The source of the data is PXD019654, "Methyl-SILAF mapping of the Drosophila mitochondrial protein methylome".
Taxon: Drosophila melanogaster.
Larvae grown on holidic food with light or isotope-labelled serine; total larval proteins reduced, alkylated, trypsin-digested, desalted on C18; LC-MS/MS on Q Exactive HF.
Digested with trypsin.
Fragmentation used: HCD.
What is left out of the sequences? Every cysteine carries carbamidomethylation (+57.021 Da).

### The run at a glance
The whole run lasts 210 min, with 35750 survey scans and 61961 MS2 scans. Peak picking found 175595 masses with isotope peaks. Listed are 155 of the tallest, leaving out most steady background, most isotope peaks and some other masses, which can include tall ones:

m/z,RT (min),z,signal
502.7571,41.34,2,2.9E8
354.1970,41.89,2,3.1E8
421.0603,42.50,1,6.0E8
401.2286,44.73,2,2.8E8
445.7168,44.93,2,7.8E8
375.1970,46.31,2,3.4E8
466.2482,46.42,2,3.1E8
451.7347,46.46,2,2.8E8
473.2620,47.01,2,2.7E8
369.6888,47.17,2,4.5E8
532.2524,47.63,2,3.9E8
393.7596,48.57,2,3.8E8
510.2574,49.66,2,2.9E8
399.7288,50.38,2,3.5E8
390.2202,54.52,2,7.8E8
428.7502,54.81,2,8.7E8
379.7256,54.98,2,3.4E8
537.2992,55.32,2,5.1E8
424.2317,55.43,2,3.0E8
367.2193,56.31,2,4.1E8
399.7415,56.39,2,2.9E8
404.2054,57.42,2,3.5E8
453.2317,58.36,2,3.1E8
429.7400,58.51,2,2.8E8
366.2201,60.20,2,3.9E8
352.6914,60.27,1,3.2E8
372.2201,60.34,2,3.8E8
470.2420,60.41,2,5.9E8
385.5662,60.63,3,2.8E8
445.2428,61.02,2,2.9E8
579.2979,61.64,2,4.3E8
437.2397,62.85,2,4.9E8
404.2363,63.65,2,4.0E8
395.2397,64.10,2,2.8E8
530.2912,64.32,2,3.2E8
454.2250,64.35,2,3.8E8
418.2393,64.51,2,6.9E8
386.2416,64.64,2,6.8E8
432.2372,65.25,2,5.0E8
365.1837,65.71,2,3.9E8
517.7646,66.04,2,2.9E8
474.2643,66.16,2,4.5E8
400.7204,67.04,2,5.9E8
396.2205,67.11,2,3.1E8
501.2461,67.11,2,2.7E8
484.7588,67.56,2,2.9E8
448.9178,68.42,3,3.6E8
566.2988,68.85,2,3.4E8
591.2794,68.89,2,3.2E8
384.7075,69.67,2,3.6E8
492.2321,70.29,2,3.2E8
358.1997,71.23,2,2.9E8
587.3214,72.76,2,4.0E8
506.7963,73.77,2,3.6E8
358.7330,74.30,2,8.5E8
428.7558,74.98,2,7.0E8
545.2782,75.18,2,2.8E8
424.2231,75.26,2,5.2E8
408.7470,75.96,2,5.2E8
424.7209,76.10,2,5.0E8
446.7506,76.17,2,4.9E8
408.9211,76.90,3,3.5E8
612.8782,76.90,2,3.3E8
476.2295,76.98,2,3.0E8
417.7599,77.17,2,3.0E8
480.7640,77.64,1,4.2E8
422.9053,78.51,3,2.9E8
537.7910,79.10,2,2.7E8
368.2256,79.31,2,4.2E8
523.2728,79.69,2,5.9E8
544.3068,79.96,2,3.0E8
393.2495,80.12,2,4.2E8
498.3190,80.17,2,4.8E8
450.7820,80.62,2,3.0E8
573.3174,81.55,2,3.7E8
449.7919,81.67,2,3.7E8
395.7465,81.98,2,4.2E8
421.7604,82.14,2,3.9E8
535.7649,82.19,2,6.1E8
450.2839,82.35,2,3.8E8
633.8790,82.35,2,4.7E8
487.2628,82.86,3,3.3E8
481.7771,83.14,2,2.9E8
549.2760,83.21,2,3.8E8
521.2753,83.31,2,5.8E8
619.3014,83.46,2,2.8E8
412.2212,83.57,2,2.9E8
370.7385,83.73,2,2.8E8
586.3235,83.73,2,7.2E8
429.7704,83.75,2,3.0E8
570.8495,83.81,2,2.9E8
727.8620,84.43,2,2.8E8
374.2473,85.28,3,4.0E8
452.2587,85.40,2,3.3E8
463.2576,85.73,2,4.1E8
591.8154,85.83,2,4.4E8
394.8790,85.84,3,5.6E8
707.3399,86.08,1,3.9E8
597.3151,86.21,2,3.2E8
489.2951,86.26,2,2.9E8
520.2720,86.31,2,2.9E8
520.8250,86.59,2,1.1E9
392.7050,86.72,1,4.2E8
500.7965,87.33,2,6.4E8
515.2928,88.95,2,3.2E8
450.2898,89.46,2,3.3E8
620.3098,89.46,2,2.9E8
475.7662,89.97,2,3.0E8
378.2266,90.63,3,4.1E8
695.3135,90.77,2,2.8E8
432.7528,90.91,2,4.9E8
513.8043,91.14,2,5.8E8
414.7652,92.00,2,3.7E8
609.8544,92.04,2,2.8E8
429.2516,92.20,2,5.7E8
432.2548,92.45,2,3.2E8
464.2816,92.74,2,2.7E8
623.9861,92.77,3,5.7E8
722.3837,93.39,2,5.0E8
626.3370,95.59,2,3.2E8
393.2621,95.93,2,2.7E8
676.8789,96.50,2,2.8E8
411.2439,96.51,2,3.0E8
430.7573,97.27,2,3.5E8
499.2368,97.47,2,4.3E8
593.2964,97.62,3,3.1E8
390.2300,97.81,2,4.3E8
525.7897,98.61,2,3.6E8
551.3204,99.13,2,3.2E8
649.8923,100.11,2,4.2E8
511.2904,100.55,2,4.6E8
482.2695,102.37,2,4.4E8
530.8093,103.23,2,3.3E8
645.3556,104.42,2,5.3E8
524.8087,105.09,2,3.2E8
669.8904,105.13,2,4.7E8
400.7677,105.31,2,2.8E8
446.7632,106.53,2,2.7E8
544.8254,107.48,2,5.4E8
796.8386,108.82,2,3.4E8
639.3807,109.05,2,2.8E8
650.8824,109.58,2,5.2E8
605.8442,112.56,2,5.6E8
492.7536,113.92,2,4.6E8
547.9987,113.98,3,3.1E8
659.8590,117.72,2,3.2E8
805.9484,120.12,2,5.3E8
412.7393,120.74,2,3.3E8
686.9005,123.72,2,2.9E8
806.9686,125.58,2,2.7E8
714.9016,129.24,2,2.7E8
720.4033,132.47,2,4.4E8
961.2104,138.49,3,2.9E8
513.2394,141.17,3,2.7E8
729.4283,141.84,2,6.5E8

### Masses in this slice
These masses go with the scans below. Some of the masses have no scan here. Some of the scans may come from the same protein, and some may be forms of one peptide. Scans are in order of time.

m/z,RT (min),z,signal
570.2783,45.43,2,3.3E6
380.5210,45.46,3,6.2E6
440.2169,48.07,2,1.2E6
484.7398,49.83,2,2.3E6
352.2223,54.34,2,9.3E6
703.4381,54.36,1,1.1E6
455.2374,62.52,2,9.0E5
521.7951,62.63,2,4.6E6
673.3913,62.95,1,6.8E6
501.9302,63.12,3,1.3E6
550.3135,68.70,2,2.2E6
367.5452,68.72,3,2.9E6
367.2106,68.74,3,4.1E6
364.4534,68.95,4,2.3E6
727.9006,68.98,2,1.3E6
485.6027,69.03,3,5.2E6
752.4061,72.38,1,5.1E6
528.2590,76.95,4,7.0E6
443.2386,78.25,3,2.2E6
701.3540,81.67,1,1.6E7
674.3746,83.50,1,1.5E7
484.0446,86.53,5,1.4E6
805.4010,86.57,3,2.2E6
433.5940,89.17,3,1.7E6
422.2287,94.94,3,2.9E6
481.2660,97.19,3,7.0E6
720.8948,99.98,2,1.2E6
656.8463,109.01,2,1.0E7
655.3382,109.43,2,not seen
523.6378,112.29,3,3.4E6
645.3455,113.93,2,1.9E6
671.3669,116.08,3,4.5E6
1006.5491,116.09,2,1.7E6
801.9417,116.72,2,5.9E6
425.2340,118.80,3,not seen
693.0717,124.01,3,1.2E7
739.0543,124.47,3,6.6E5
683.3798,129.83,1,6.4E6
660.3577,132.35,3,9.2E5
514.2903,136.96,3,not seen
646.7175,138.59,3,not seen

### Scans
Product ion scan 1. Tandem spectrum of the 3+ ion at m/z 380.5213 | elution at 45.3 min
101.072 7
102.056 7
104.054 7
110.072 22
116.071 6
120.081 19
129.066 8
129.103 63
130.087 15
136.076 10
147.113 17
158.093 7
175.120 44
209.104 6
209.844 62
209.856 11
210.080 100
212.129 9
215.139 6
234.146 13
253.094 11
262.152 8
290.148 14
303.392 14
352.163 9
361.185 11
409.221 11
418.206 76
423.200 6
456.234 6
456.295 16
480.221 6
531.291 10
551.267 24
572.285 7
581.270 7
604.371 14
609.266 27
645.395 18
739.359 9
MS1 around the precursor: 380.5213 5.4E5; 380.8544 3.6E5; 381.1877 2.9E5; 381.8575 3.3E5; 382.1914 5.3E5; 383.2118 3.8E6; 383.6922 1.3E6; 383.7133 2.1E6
Fragment annotation: 102.056 = imm E, 110.072 = imm H, 158.093 = y1-NH3, 175.120 = y1, 290.148 = y2, 352.163 = b3, 361.185 = y3, 418.206 = y4, 423.200 = b4, 480.221 = b5, 531.291 = y5, 581.270 = a6, 609.266 = b6
Call: VDHAGELGADR (0.99)
From: 5-demethoxyubiquinone hydroxylase, mitochondrial (Coq7, Q9W3W4)

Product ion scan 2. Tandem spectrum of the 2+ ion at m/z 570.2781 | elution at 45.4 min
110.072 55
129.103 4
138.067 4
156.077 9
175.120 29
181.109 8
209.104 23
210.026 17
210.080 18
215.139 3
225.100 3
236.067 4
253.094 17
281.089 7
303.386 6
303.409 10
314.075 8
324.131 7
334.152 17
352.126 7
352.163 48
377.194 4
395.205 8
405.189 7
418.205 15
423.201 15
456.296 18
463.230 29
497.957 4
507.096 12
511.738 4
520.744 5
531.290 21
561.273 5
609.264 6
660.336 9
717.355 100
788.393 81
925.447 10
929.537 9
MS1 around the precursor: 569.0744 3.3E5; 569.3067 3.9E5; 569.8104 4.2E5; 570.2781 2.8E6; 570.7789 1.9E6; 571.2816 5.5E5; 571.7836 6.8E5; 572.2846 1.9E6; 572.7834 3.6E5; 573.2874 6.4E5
Same neutral mass as scan 1, at another charge and at about the same time. Shared peaks include that scan's b3, b4, b6, y1, y4 and y5.
Fragment annotation: 110.072 = imm H, 175.120 = y1, 181.109 = internal-HA-CO, 209.104 = internal-HA, 225.100 = internal-DH-CO, 253.094 = internal-DH, 324.131 = internal-DHA, 334.152 = b3-H2O, 352.163 = b3, 395.205 = a4, 405.189 = b4-H2O, 418.205 = y4, 423.201 = b4, 463.230 = y9++, 511.738 = y10-H2O++, 520.744 = y10++, 531.290 = y5, 561.273 = precursor-H2O++, 609.264 = b6, 660.336 = y6, 717.355 = y7, 788.393 = y8, 925.447 = y9
Call: VDHAGELGADR (0.99)
From: 5-demethoxyubiquinone hydroxylase, mitochondrial (Coq7, Q9W3W4)

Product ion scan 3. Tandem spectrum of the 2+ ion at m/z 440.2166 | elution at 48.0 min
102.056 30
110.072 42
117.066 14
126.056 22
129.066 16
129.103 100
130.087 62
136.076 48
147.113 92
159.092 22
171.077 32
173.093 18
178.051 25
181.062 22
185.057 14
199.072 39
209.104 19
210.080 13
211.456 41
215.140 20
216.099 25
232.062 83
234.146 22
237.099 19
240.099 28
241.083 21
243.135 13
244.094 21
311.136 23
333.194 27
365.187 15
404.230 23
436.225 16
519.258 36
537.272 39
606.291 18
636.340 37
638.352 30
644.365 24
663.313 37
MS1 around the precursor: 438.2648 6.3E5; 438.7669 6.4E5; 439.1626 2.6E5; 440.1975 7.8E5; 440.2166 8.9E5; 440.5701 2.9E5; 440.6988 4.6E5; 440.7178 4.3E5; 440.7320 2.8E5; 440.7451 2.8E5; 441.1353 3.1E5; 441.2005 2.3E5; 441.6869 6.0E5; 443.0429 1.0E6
Fragment annotation: 102.056 = imm E, 129.103 = y1-H2O, 130.087 = y1-NH3, 147.113 = y1, 216.099 = a2, 234.146 = y2, 244.094 = b2, 365.187 = y3, 436.225 = y4, 519.258 = y5-H2O, 537.272 = y5, 636.340 = y6
Call: NEVTAMSK (0.99)
From: C-1-tetrahydrofolate synthase, cytoplasmic (pug, O96553)

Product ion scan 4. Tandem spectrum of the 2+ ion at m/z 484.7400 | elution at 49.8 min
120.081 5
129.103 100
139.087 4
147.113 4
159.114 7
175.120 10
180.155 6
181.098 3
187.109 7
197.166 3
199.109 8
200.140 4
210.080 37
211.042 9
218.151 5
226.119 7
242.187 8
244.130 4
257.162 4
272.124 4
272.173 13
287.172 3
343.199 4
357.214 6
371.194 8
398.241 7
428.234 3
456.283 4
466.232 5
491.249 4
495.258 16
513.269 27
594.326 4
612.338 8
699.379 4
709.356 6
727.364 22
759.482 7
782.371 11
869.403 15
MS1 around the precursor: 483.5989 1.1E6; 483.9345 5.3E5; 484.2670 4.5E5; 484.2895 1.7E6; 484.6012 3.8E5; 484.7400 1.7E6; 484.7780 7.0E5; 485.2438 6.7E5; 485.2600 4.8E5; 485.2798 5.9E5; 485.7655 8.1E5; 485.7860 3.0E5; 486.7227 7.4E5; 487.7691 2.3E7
Fragment annotation: 120.081 = imm F, 129.103 = y1-H2O, 147.113 = y1, 159.114 = a2, 187.109 = b2, 200.140 = y2-H2O, 218.151 = y2, 226.119 = b3-H2O, 244.130 = b3, 491.249 = y5, 782.371 = y8, 869.403 = y9
Call: VSGSFTGDAK (0.99)
From: C-1-tetrahydrofolate synthase, cytoplasmic (pug, O96553)

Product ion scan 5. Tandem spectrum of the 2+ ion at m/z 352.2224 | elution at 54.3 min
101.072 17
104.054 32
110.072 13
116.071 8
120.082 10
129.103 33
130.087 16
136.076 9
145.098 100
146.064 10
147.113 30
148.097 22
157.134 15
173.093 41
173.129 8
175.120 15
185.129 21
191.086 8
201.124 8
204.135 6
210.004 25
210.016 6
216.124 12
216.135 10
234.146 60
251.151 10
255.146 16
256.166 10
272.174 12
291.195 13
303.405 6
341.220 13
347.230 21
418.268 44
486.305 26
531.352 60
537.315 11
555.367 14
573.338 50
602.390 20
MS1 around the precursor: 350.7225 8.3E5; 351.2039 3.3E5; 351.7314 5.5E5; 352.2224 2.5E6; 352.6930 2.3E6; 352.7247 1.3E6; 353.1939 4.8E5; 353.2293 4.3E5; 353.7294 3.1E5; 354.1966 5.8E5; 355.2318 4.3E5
Fragment annotation: 129.103 = y1-H2O, 130.087 = y1-NH3, 145.098 = a2, 147.113 = y1, 157.134 = internal-AI-CO, 173.093 = b2, 185.129 = internal-AI, 201.124 = y4-NH3++, 216.135 = y2-H2O, 234.146 = y2, 256.166 = internal-AIA, 347.230 = y3, 418.268 = y4, 531.352 = y5, 602.390 = y6
Call: TAIAISK (0.99)
From: 5-demethoxyubiquinone hydroxylase, mitochondrial (Coq7, Q9W3W4)

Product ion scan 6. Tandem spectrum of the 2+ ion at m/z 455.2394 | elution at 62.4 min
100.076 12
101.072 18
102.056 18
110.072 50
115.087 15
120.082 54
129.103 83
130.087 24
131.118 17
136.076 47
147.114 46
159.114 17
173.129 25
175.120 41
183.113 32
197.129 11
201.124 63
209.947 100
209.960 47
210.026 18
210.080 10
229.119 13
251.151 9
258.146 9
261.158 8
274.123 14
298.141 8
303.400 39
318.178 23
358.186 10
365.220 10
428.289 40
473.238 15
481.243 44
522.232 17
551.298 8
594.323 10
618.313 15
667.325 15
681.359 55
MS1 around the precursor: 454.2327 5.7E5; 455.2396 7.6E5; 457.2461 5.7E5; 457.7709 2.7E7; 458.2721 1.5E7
Fragment annotation: 102.056 = a1, 129.103 = y1-H2O, 130.087 = y1-NH3, 136.076 = imm Y, 147.114 = y1, 201.124 = a2, 229.119 = b2, 261.158 = y2, 298.141 = b3-H2O, 318.178 = y3, 481.243 = y4, 594.323 = y5, 681.359 = y6
Call: EVSLYGNK (0.98)
From: C-1-tetrahydrofolate synthase, cytoplasmic (pug, O96553)

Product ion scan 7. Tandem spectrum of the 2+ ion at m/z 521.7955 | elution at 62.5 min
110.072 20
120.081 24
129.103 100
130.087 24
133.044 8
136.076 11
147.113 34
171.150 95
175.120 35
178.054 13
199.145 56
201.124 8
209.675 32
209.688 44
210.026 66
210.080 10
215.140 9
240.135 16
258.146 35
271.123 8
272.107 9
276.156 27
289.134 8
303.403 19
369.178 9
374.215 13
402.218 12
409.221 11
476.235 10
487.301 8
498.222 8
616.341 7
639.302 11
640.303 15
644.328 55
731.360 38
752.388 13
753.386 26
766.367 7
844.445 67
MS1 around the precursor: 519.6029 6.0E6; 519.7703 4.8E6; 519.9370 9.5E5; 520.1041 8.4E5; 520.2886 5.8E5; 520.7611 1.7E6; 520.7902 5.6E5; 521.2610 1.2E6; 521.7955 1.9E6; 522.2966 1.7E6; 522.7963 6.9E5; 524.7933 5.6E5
Fragment annotation: 129.103 = y1-H2O, 130.087 = y1-NH3, 147.113 = y1, 171.150 = a2, 199.145 = b2, 201.124 = internal-LS, 240.135 = internal-PAA, 258.146 = y2-H2O, 276.156 = y2, 369.178 = internal-PAAE, 476.235 = y4, 498.222 = internal-PAAEE, 644.328 = y6, 731.360 = y7, 844.445 = y8
Call: VVLSPAAEEK (0.99)
From: C-1-tetrahydrofolate synthase, cytoplasmic (pug, O96553)

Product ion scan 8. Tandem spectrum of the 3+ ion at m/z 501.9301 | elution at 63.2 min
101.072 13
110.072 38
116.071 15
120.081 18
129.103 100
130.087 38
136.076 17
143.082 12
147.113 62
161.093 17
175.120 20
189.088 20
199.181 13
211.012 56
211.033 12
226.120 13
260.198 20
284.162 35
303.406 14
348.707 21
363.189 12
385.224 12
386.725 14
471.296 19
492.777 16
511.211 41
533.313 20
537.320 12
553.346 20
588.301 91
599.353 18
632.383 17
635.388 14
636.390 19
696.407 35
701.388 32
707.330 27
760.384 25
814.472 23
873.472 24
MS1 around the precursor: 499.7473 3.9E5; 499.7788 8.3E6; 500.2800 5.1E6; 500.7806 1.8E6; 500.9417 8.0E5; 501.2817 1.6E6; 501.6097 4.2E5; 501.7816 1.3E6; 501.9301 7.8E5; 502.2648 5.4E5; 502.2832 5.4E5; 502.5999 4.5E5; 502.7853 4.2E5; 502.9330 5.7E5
Fragment annotation: 110.072 = imm H, 129.103 = y1-H2O, 130.087 = y1-NH3, 147.113 = y1, 226.120 = internal-GAP, 348.707 = y7++, 471.296 = y4, 511.211 = b6, 599.353 = y6, 696.407 = y7, 707.330 = b8
Call: MHGGGAPVTPGAPLNK (0.90)
From: C-1-tetrahydrofolate synthase, cytoplasmic (pug, O96553)
Apparently also in the isolation window: STILPQTDK/2 at m/z 501.78, with 189.088 = b2, 363.189 = y3, 588.301 = y5, 701.388 = y6, 814.472 = y7

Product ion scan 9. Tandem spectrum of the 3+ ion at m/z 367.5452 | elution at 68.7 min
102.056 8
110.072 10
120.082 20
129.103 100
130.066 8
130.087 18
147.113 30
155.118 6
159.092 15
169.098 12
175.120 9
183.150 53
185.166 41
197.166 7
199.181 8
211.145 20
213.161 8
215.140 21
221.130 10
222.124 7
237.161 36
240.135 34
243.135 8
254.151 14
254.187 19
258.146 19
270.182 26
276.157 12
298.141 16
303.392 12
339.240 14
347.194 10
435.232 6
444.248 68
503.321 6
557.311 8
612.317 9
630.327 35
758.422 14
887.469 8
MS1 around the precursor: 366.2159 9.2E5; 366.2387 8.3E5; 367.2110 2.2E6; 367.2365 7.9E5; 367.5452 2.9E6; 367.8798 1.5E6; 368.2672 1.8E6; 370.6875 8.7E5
Fragment annotation: 102.056 = imm E, 129.103 = y1-H2O, 130.087 = y1-NH3, 147.113 = y1, 159.092 = imm W, 185.166 = a2, 213.161 = b2, 258.146 = y2-H2O, 276.157 = y2, 298.141 = internal-PAE, 347.194 = y3, 435.232 = y7-H2O++, 444.248 = y4, 557.311 = internal-LEKW, 612.317 = y5-H2O, 630.327 = y5, 758.422 = y6, 887.469 = y7
Call: VLEKWPAEK isolated at M+1 (0.99)
From: C-1-tetrahydrofolate synthase, cytoplasmic (pug, O96553)

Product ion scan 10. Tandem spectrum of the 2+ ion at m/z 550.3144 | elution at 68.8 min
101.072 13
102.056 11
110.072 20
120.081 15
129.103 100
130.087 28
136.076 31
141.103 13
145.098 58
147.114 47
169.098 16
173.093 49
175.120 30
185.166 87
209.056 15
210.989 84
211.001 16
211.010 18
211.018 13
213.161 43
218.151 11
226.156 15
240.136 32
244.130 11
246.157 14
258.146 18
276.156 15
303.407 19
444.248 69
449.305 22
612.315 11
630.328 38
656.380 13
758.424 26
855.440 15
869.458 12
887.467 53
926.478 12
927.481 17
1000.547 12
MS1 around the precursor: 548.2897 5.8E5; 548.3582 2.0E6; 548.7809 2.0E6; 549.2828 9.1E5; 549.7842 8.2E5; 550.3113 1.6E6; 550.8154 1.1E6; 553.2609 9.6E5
Fragment annotation: 102.056 = imm E, 129.103 = y1-H2O, 130.087 = y1-NH3, 141.103 = internal-PA-CO, 147.114 = y1, 169.098 = internal-PA, 185.166 = a2, 213.161 = b2, 258.146 = y2-H2O, 276.156 = y2, 444.248 = y4, 612.315 = y5-H2O, 630.328 = y5, 656.380 = b5, 758.424 = y6, 869.458 = y7-H2O, 887.467 = y7, 1000.547 = y8
Call: VLEKWPAEK (0.99)
From: C-1-tetrahydrofolate synthase, cytoplasmic (pug, O96553)

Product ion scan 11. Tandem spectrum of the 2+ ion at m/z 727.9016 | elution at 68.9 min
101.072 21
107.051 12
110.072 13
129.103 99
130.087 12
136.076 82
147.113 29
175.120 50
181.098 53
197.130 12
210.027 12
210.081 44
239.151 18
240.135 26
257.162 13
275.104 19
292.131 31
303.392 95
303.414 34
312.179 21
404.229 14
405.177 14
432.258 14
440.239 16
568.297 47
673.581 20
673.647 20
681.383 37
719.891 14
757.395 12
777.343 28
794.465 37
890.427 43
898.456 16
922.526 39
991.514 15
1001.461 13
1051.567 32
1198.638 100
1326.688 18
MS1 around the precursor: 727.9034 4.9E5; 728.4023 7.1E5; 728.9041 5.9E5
Fragment annotation: 101.072 = imm Q, 110.072 = imm H, 175.120 = y1, 239.151 = b2-H2O, 240.135 = b2-NH3, 257.162 = b2, 312.179 = y2, 404.229 = b3, 405.177 = internal-QFE, 440.239 = y3, 568.297 = y4, 681.383 = y5, 757.395 = b6-NH3, 794.465 = y6, 922.526 = y7, 1051.567 = y8, 1198.638 = y9, 1326.688 = y10
Call: KQFEQLIQQHR (0.99)
From: 5-demethoxyubiquinone hydroxylase, mitochondrial (Coq7, Q9W3W4)

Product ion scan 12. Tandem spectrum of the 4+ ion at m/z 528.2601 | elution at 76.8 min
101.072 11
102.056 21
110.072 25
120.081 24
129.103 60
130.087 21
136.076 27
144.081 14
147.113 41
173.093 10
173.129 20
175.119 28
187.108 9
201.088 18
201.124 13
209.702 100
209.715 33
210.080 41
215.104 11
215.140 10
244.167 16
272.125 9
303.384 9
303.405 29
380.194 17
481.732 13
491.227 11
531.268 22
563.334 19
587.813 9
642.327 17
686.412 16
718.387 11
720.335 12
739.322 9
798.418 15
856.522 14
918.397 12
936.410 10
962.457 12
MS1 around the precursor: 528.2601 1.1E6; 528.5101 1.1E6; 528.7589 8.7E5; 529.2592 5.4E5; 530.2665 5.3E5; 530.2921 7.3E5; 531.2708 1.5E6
Fragment annotation: 102.056 = imm E, 110.072 = imm H, 129.103 = y1-H2O, 130.087 = y1-NH3, 147.113 = y1, 215.140 = a2, 380.194 = b3, 481.732 = y9++, 531.268 = y10++, 587.813 = y11++, 718.387 = y7, 720.335 = b7, 918.397 = b9-H2O, 936.410 = b9, 962.457 = y9
Call: LEHPGGEESLVDEAGRDATK (0.90)
From: Cytochrome b5 (CG3566-RB, D2NUJ7)

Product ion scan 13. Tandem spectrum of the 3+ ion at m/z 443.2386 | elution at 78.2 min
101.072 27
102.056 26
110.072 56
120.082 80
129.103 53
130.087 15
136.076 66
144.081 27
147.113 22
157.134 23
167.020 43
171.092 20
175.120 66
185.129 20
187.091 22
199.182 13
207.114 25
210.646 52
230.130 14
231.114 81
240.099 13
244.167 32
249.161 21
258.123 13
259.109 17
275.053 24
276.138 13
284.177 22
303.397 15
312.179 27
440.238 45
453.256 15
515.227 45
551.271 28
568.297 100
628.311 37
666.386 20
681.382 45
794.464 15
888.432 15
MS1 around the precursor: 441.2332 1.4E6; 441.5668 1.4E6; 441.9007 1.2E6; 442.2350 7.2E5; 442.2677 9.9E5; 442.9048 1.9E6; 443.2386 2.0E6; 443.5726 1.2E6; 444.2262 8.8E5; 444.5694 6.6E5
Fragment annotation: 101.072 = a1, 102.056 = imm E, 110.072 = imm H, 120.082 = imm F, 175.120 = y1, 258.123 = b2-H2O, 259.109 = b2-NH3, 276.138 = b2, 312.179 = y2, 440.238 = y3, 453.256 = y7-NH3++, 515.227 = b4-H2O, 551.271 = y4-NH3, 568.297 = y4, 628.311 = b5-H2O, 681.382 = y5, 794.464 = y6
Call: QFEQLIQQHR isolated at M+1 (0.99)
From: 5-demethoxyubiquinone hydroxylase, mitochondrial (Coq7, Q9W3W4)

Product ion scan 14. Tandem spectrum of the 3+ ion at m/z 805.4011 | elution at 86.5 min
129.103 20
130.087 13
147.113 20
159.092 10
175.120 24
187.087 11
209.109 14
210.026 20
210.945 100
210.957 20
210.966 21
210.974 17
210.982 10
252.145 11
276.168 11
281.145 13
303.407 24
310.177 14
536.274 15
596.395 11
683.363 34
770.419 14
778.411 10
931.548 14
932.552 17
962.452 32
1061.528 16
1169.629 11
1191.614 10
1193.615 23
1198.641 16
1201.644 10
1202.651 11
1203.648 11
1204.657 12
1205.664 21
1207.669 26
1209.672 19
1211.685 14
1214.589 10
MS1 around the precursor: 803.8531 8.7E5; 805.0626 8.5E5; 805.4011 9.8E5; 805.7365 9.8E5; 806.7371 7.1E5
Fragment annotation: 129.103 = y1-H2O, 130.087 = y1-NH3, 147.113 = y1, 683.363 = b5, 962.452 = y9, 1061.528 = y10
Call: FRLEHPGGEESLVDEAGRDATK isolated at M+1 (0.60)
From: Cytochrome b5 (CG3566-RB, D2NUJ7), if the peptide is right

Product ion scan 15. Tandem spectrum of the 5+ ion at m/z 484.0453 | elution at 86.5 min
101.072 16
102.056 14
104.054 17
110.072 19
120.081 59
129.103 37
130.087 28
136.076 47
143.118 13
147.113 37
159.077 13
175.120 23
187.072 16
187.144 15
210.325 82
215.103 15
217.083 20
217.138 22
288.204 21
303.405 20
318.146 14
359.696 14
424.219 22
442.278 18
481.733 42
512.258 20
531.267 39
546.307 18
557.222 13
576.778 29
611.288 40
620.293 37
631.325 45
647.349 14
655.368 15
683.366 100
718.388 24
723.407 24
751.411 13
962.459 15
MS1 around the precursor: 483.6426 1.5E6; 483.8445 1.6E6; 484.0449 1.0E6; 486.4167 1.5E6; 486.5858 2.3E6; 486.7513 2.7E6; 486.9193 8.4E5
Fragment annotation: 102.056 = imm E, 110.072 = imm H, 120.081 = imm F, 129.103 = y1-H2O, 130.087 = y1-NH3, 147.113 = y1, 159.077 = internal-GE-CO, 187.072 = internal-GE, 215.103 = internal-VD, 217.083 = internal-ES, 359.696 = y7++, 424.219 = y8++, 481.733 = y9++, 512.258 = b9++, 531.267 = y10++, 546.307 = b4, 557.222 = internal-PGGEES, 576.778 = b10++, 611.288 = b11-H2O++, 620.293 = b11++, 631.325 = y12++, 647.349 = y6, 655.368 = a5, 683.366 = b5, 718.388 = y7, 962.459 = y9
Call: FRLEHPGGEESLVDEAGRDATK isolated at M+3 (0.99)
From: Cytochrome b5 (CG3566-RB, D2NUJ7)

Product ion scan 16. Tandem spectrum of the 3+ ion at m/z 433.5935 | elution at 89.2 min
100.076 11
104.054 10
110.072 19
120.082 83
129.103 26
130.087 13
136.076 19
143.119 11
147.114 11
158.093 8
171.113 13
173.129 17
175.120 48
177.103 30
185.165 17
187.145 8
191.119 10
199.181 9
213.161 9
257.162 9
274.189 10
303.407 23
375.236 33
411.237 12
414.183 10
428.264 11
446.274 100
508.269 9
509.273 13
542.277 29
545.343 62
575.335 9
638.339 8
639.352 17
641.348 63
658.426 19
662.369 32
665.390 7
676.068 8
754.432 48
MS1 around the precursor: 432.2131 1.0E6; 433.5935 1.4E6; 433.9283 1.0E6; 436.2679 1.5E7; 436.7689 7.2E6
Fragment annotation: 104.054 = imm M, 143.119 = internal-VA-CO, 158.093 = y1-NH3, 171.113 = internal-VA, 175.120 = y1, 185.165 = internal-VL-CO, 213.161 = internal-VL, 257.162 = y2-NH3, 274.189 = y2, 375.236 = y3, 411.237 = b4, 414.183 = internal-PNAM, 428.264 = y4-H2O, 446.274 = y4, 542.277 = b5, 545.343 = y5, 641.348 = b6, 658.426 = y6, 754.432 = b7
Call: KPNAMVLVATVR (0.99)
From: C-1-tetrahydrofolate synthase, cytoplasmic (pug, O96553)

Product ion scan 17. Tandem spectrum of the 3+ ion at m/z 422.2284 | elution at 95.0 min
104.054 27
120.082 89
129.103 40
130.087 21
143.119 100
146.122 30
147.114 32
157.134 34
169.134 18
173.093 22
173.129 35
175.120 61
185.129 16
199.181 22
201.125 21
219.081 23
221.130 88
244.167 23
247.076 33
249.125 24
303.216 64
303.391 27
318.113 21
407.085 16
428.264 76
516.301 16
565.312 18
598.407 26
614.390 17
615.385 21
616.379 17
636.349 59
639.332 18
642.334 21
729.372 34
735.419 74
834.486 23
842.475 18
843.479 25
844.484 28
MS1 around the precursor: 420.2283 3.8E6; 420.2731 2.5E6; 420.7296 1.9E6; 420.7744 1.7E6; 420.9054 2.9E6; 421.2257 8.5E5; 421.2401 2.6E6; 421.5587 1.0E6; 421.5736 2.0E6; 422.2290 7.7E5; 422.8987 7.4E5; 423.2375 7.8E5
Fragment annotation: 104.054 = imm M, 120.082 = imm F, 157.134 = a2, 175.120 = y1, 185.129 = b2, 303.216 = y2, 318.113 = internal-ADM, 565.312 = y4, 636.349 = y5, 735.419 = y6, 834.486 = y7
Call: LADMVVAFDKR (0.90)
From: C-1-tetrahydrofolate synthase, cytoplasmic (pug, O96553)

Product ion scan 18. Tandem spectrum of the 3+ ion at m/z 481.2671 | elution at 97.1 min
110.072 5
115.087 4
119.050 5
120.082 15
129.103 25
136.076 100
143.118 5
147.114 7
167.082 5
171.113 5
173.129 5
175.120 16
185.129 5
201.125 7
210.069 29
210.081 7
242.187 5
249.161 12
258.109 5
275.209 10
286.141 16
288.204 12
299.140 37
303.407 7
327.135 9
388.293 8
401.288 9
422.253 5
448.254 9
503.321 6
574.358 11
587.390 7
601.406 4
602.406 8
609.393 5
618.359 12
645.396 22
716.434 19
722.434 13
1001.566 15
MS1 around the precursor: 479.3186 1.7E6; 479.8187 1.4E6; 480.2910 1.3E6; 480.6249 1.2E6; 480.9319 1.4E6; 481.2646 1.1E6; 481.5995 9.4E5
Fragment annotation: 129.103 = y1-H2O, 136.076 = imm Y, 143.118 = internal-IG-CO, 147.114 = y1, 171.113 = internal-IG, 185.129 = internal-LA, 242.187 = internal-IK, 258.109 = internal-AAD, 275.209 = y2, 286.141 = internal-IGD, 299.140 = a2, 327.135 = b2, 388.293 = y3, 503.321 = y4, 574.358 = y5, 645.396 = y6, 716.434 = y7, 1001.566 = y10
Call: YYIGDLAAADIKK isolated at M+1 (0.99)
From: Cytochrome b5 (CG3566-RB, D2NUJ7)

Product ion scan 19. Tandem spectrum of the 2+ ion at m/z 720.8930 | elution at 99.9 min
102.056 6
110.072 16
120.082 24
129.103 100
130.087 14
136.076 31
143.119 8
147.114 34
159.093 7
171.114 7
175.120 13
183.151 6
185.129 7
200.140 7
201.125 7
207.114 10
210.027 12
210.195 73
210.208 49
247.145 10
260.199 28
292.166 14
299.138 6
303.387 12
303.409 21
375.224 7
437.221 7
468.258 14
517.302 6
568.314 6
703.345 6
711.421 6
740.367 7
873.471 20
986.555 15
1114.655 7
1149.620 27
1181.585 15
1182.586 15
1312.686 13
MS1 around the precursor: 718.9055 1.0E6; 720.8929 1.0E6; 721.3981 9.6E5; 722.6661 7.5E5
Fragment annotation: 129.103 = y1-H2O, 130.087 = y1-NH3, 136.076 = imm Y, 147.114 = y1, 260.199 = y2, 292.166 = b2, 375.224 = y3, 437.221 = b3-H2O, 517.302 = y5, 568.314 = b4, 740.367 = b6, 873.471 = y9, 986.555 = y10, 1149.620 = y11, 1181.585 = b11, 1182.586 = b11 13C, 1312.686 = y12
Call: KYYIGDLAAADIK (0.99)
From: Cytochrome b5 (CG3566-RB, D2NUJ7)

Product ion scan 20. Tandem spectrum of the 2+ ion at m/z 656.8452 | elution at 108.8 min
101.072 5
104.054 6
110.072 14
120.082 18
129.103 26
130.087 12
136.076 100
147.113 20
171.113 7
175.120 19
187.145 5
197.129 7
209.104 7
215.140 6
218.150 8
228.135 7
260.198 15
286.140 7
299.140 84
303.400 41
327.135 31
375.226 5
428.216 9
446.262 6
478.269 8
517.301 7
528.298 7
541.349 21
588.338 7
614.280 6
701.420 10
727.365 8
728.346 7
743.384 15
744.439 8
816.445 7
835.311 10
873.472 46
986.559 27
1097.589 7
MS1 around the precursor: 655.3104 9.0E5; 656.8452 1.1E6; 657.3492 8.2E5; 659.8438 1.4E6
Relative to scan 19, the neutral mass is about 128.10 Da lighter. The peaks in common include that scan's y1, y2, y3, y5, y9 and y10.
Fragment annotation: 129.103 = y1-H2O, 130.087 = y1-NH3, 136.076 = imm Y, 147.113 = y1, 171.113 = internal-IG, 260.198 = y2, 286.140 = internal-IGD, 299.140 = a2, 327.135 = b2, 375.226 = y3, 446.262 = y4, 517.301 = y5, 588.338 = y6, 701.420 = y7, 816.445 = y8, 873.472 = y9, 986.559 = y10
Call: YYIGDLAAADIK (0.99)
From: Cytochrome b5 (CG3566-RB, D2NUJ7)

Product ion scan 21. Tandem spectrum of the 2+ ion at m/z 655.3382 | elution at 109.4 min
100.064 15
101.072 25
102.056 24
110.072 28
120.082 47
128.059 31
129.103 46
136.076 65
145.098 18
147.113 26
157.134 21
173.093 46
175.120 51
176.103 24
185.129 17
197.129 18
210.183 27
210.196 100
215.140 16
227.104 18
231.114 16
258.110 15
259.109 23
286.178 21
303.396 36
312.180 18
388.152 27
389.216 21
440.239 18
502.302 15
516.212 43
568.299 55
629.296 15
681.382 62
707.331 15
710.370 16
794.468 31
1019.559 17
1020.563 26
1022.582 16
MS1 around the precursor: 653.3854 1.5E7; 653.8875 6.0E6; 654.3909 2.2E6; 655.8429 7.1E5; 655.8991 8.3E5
Relative to scan 11, the neutral mass is about 145.13 Da lighter. The peaks in common include scan 11's y1, y2, y3, y4, y5 and y6. Moved by the same mass: scan 11's b3 to 259.109 (b2 here).
Fragment annotation: 101.072 = imm Q, 102.056 = imm E, 110.072 = imm H, 120.082 = imm F, 175.120 = y1, 231.114 = a2, 259.109 = b2, 312.180 = y2, 388.152 = b3, 440.239 = y3, 516.212 = b4, 568.299 = y4, 629.296 = b5, 681.382 = y5, 794.468 = y6
Call: [Gln->pyro-Glu]-QFEQLIQQHR (0.99)
From: 5-demethoxyubiquinone hydroxylase, mitochondrial (Coq7, Q9W3W4)

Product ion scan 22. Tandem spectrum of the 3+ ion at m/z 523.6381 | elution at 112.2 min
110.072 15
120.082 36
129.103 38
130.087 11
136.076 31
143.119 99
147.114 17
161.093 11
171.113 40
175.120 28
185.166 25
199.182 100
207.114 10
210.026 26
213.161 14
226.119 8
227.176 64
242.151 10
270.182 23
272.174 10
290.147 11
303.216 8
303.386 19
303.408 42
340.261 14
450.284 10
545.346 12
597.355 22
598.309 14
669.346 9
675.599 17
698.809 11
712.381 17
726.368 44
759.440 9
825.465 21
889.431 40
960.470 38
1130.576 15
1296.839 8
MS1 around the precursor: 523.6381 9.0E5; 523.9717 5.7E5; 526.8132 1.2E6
Fragment annotation: nothing assigned
Call: unknown

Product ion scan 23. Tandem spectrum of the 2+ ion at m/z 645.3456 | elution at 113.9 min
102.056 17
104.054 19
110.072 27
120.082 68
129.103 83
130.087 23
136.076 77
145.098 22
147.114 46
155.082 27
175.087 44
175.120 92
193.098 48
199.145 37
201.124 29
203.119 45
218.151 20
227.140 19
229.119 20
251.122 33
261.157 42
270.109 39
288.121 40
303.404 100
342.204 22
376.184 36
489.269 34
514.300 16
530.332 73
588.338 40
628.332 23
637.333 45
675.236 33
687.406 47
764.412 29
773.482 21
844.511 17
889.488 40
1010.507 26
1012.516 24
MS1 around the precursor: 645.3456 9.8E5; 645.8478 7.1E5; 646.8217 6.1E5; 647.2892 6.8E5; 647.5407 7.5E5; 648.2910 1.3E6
Fragment annotation: 129.103 = y1-H2O, 130.087 = y1-NH3, 145.098 = a2, 147.114 = y1, 155.082 = b2-H2O, 261.157 = y2, 270.109 = b3-H2O, 288.121 = b3, 376.184 = y3, 489.269 = y4, 588.338 = y5, 687.406 = y6, 889.488 = y7
Call: ATDLW[Oxidation]VVIDNK (0.90)
From: Cytochrome b5 (CG3566-RB, D2NUJ7)

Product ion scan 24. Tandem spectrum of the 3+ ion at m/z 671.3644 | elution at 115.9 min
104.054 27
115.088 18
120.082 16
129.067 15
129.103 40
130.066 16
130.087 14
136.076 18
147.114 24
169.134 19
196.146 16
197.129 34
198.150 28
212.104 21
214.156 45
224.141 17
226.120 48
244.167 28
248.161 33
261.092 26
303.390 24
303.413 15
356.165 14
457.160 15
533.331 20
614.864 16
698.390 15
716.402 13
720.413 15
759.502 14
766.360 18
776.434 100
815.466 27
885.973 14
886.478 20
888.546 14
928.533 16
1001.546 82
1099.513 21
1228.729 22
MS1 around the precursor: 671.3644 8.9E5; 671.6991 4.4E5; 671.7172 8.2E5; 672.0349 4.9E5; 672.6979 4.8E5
Fragment annotation: 104.054 = imm M, 129.103 = y1-H2O, 130.087 = y1-NH3, 147.114 = y1, 214.156 = a2, 224.141 = b2-H2O, 248.161 = y2, 356.165 = b3-NH3, 533.331 = y5, 614.864 = y11++, 720.413 = y13++, 759.502 = y7, 766.360 = b7-H2O, 885.973 = y16++, 886.478 = y16++ 13C, 888.546 = y8, 1228.729 = y11
Call: QIMEAPNPDKELLATITK (0.90)
From: 5-demethoxyubiquinone hydroxylase, mitochondrial (Coq7, Q9W3W4)

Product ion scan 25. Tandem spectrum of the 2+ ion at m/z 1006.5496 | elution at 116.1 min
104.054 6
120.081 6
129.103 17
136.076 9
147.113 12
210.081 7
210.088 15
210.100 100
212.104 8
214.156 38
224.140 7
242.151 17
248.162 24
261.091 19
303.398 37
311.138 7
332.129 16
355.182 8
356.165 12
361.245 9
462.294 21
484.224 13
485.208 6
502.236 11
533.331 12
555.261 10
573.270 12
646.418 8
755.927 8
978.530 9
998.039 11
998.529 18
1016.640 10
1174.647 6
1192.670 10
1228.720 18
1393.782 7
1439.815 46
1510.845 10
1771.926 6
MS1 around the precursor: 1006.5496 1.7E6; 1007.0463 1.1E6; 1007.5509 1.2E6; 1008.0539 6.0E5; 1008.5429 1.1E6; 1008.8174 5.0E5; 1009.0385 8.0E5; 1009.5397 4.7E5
Same neutral mass as scan 24, in a different charge state and at about the same time. Shared peaks include that scan's y1, y2, y5 and y11.
Fragment annotation: 104.054 = imm M, 129.103 = y1-H2O, 147.113 = y1, 212.104 = internal-PN, 214.156 = a2, 224.140 = b2-H2O, 242.151 = b2, 248.162 = y2, 261.091 = internal-ME, 332.129 = internal-MEA, 355.182 = b3-H2O, 356.165 = b3-NH3, 361.245 = y3, 462.294 = y4, 484.224 = b4-H2O, 485.208 = b4-NH3, 502.236 = b4, 533.331 = y5, 555.261 = b5-H2O, 573.270 = b5, 646.418 = y6, 755.927 = y14++, 998.039 = precursor-NH3++, 1016.640 = y9, 1228.720 = y11, 1439.815 = y13, 1510.845 = y14
Call: QIMEAPNPDKELLATITK (0.99)
From: 5-demethoxyubiquinone hydroxylase, mitochondrial (Coq7, Q9W3W4)

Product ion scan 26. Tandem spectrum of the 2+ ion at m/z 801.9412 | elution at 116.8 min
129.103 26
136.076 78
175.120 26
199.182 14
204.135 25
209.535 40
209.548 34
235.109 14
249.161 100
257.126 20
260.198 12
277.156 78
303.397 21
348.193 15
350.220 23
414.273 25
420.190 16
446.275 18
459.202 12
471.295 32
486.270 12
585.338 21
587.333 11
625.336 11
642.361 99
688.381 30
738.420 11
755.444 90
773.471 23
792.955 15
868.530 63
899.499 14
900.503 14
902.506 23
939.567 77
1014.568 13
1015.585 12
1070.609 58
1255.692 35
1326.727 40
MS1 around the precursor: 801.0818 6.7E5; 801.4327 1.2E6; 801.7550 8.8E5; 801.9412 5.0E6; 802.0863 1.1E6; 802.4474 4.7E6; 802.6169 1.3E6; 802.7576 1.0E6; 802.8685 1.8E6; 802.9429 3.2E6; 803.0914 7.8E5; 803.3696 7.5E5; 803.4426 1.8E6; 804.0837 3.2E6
Fragment annotation: 129.103 = y1-H2O, 136.076 = imm Y, 204.135 = y2, 235.109 = internal-YA, 249.161 = a2, 257.126 = internal-AGQ, 277.156 = b2, 348.193 = b3, 414.273 = y4, 420.190 = internal-YAGQ, 471.295 = y5, 585.338 = y6, 625.336 = y7-NH3, 642.361 = y7, 738.420 = y8-NH3, 755.444 = y8, 868.530 = y9, 939.567 = y10, 1070.609 = y11, 1255.692 = y13, 1326.727 = y14
Call: IYAGQMAILGNGPLGK (0.99)
From: 5-demethoxyubiquinone hydroxylase, mitochondrial (Coq7, Q9W3W4)

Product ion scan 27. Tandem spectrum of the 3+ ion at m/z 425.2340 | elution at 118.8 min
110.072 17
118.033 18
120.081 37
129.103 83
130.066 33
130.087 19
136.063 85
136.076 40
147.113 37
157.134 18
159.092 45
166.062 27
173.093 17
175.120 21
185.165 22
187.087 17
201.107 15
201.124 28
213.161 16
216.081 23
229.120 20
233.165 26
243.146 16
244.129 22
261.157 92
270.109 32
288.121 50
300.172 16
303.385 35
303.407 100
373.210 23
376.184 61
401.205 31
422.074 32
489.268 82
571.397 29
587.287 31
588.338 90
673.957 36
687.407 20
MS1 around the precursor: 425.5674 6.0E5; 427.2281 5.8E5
Against scan 23, the neutral mass is about 16.00 Da lighter. Recurring here: that scan's b3, y1, y2, y3, y4, y5 and y6.
Fragment annotation: 129.103 = y1-H2O, 130.087 = y1-NH3, 147.113 = y1, 159.092 = imm W, 173.093 = b2, 185.165 = internal-VI-CO, 201.124 = internal-DL-CO, 213.161 = internal-VI, 229.120 = internal-DL, 243.146 = y2-H2O, 244.129 = y2-NH3, 261.157 = y2, 270.109 = b3-H2O, 288.121 = b3, 300.172 = internal-LW, 373.210 = a4, 376.184 = y3, 401.205 = b4, 489.268 = y4, 587.287 = b5, 588.338 = y5, 687.407 = y6
Call: ATDLWVVIDNK (0.99)
From: Cytochrome b5 (CG3566-RB, D2NUJ7)

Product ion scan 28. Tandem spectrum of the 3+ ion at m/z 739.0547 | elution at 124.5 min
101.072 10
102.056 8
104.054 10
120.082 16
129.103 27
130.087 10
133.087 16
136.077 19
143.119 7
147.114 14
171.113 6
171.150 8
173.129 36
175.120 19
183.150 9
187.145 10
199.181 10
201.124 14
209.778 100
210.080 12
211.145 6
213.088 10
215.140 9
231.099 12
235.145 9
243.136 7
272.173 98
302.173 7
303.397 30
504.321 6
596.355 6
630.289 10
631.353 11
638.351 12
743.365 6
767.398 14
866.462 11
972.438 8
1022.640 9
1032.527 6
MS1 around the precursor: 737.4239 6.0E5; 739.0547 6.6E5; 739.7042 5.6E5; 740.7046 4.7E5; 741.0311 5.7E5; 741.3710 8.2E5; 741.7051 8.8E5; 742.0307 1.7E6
Fragment annotation: 102.056 = imm E, 173.129 = a2, 175.120 = y1, 201.124 = b2, 272.173 = y2, 302.173 = b3, 630.289 = y5, 743.365 = y6, 972.438 = y8
Call: SITEVELLDKINDLNEDPR isolated at M+2 (0.90)
From: C-1-tetrahydrofolate synthase, cytoplasmic (pug, O96553)

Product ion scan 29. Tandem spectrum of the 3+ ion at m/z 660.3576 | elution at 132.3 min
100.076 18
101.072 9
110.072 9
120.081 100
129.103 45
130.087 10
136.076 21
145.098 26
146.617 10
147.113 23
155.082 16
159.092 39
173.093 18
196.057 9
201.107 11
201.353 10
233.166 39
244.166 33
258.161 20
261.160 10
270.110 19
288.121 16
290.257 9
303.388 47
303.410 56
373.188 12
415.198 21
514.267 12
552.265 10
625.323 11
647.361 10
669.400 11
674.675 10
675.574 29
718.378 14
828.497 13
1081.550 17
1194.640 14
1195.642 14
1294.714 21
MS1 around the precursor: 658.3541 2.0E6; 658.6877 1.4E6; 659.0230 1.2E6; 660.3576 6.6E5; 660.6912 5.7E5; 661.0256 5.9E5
Compared with scan 27, the neutral mass is about 705.37 Da heavier. The peaks in common include that scan's b2, b3 and y1. Moved by the same mass: that scan's y3 to 1081.550 (y9 here), y4 to 1194.640 (y10 here).
Fragment annotation: 129.103 = y1-H2O, 130.087 = y1-NH3, 136.076 = imm Y, 145.098 = a2, 147.113 = y1, 155.082 = b2-H2O, 159.092 = imm W, 173.093 = b2, 270.110 = b3-H2O, 288.121 = b3, 415.198 = internal-DLW, 514.267 = internal-DLWV, 625.323 = y5, 647.361 = y11++, 1081.550 = y9, 1194.640 = y10, 1195.642 = y10 13C
Call: ATDLWVVIDNKVYDVTK (0.90)
From: Cytochrome b5 (CG3566-RB, D2NUJ7)

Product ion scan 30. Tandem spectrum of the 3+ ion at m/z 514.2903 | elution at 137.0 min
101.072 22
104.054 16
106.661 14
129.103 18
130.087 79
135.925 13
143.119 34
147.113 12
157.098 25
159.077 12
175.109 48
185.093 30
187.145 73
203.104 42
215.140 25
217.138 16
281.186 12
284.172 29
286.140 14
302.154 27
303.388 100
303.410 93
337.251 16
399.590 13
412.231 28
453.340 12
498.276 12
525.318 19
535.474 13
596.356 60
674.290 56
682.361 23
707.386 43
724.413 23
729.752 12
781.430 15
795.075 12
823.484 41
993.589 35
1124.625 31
Fragment annotation: 101.072 = imm Q, 104.054 = imm M, 129.103 = y1-H2O, 130.087 = y1-NH3, 147.113 = y1, 175.109 = a2, 185.093 = b2-H2O, 187.145 = internal-TL-CO, 203.104 = b2, 215.140 = internal-TL, 284.172 = y2, 286.140 = b3-H2O, 302.154 = internal-LMG, 412.231 = y4, 525.318 = y5, 596.356 = y6, 707.386 = y7-NH3, 724.413 = y7, 823.484 = y8, 993.589 = y10, 1124.625 = y11
Call: TTTLMGLVQALGAHK (0.99)
From: C-1-tetrahydrofolate synthase, cytoplasmic (pug, O96553)

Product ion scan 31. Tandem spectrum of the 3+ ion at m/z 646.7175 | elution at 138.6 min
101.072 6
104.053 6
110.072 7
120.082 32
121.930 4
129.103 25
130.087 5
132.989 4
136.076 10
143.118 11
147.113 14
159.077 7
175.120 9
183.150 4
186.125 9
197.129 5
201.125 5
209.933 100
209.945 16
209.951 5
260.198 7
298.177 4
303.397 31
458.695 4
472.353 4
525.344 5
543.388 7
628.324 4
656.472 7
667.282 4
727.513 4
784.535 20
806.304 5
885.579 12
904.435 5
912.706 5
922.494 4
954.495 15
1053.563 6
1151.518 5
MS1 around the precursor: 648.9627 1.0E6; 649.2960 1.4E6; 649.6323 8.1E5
Fragment annotation: 129.103 = y1-H2O, 130.087 = y1-NH3, 147.113 = y1, 186.125 = b2, 260.198 = y2, 298.177 = internal-PVT, 472.353 = y4, 543.388 = y5, 656.472 = y6, 727.513 = y7, 784.535 = y8, 885.579 = y9, 954.495 = b10, 1053.563 = b11
Call: GKPVTADDLGVTGALAVLLK (0.99)
From: C-1-tetrahydrofolate synthase, cytoplasmic (pug, O96553)

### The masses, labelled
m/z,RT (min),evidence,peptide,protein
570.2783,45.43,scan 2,VDHAGELGADR,Coq7
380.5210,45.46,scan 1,VDHAGELGADR,Coq7
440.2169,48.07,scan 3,NEVTAMSK,pug
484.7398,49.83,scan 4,VSGSFTGDAK,pug
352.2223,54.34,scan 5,TAIAISK,Coq7
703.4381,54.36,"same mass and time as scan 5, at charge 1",TAIAISK,Coq7
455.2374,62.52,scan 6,EVSLYGNK,pug
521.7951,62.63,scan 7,VVLSPAAEEK,pug
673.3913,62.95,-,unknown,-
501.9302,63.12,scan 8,MHGGGAPVTPGAPLNK,pug
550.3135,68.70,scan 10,VLEKWPAEK,pug
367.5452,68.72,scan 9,VLEKWPAEK isolated at M+1,pug
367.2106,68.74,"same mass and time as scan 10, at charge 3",VLEKWPAEK,pug
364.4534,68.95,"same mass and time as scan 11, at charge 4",KQFEQLIQQHR,Coq7
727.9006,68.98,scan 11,KQFEQLIQQHR,Coq7
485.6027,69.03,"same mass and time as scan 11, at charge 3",KQFEQLIQQHR,Coq7
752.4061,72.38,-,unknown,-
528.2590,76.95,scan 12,LEHPGGEESLVDEAGRDATK,Cytochrome b5 (D2NUJ7)
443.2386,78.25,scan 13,QFEQLIQQHR isolated at M+1,Coq7
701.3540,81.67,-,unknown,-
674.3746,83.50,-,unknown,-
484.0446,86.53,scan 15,FRLEHPGGEESLVDEAGRDATK isolated at M+3,Cytochrome b5 (D2NUJ7)
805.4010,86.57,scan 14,FRLEHPGGEESLVDEAGRDATK isolated at M+1 (uncertain),"Cytochrome b5 (D2NUJ7), if the peptide is right"
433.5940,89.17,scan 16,KPNAMVLVATVR,pug
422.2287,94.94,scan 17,LADMVVAFDKR,pug
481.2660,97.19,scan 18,YYIGDLAAADIKK isolated at M+1,Cytochrome b5 (D2NUJ7)
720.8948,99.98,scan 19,KYYIGDLAAADIK,Cytochrome b5 (D2NUJ7)
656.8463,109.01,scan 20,YYIGDLAAADIK,Cytochrome b5 (D2NUJ7)
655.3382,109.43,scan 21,[Gln->pyro-Glu]-QFEQLIQQHR,Coq7
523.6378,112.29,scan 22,unknown,-
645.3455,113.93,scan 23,ATDLW[Oxidation]VVIDNK,Cytochrome b5 (D2NUJ7)
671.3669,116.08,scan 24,QIMEAPNPDKELLATITK,Coq7
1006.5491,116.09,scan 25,QIMEAPNPDKELLATITK,Coq7
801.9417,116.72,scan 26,IYAGQMAILGNGPLGK,Coq7
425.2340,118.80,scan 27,ATDLWVVIDNK,Cytochrome b5 (D2NUJ7)
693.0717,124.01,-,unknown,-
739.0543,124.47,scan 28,SITEVELLDKINDLNEDPR isolated at M+2,pug
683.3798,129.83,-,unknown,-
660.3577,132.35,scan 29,ATDLWVVIDNKVYDVTK,Cytochrome b5 (D2NUJ7)
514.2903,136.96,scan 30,TTTLMGLVQALGAHK,pug
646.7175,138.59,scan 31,GKPVTADDLGVTGALAVLLK,pug

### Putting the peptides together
- Scans 1, 2, 5, 11, 13, 21, 24, 25 and 26: 6 peptides of 5-demethoxyubiquinone hydroxylase, mitochondrial (Coq7, Q9W3W4). These scans cover residues 58-84, 98-108, 158-175 and 211-217 of its 219 residues.
- Scans 3, 4, 6, 7, 8, 9, 10, 16, 17, 28, 30 and 31: 11 peptides of C-1-tetrahydrofolate synthase, cytoplasmic (pug, O96553). These scans cover residues 11-19, 56-63, 109-127, 377-384, 420-434, 619-649, 724-735, 739-754, 872-881 and 900-909 of its 968 residues.
- Scans 12, 15, 18, 19, 20, 23, 27 and 29: 7 peptides of Cytochrome b5 (CG3566-RB, D2NUJ7). These scans cover residues 21-59 and 76-89 of its 122 residues. Scan 14 may belong here too.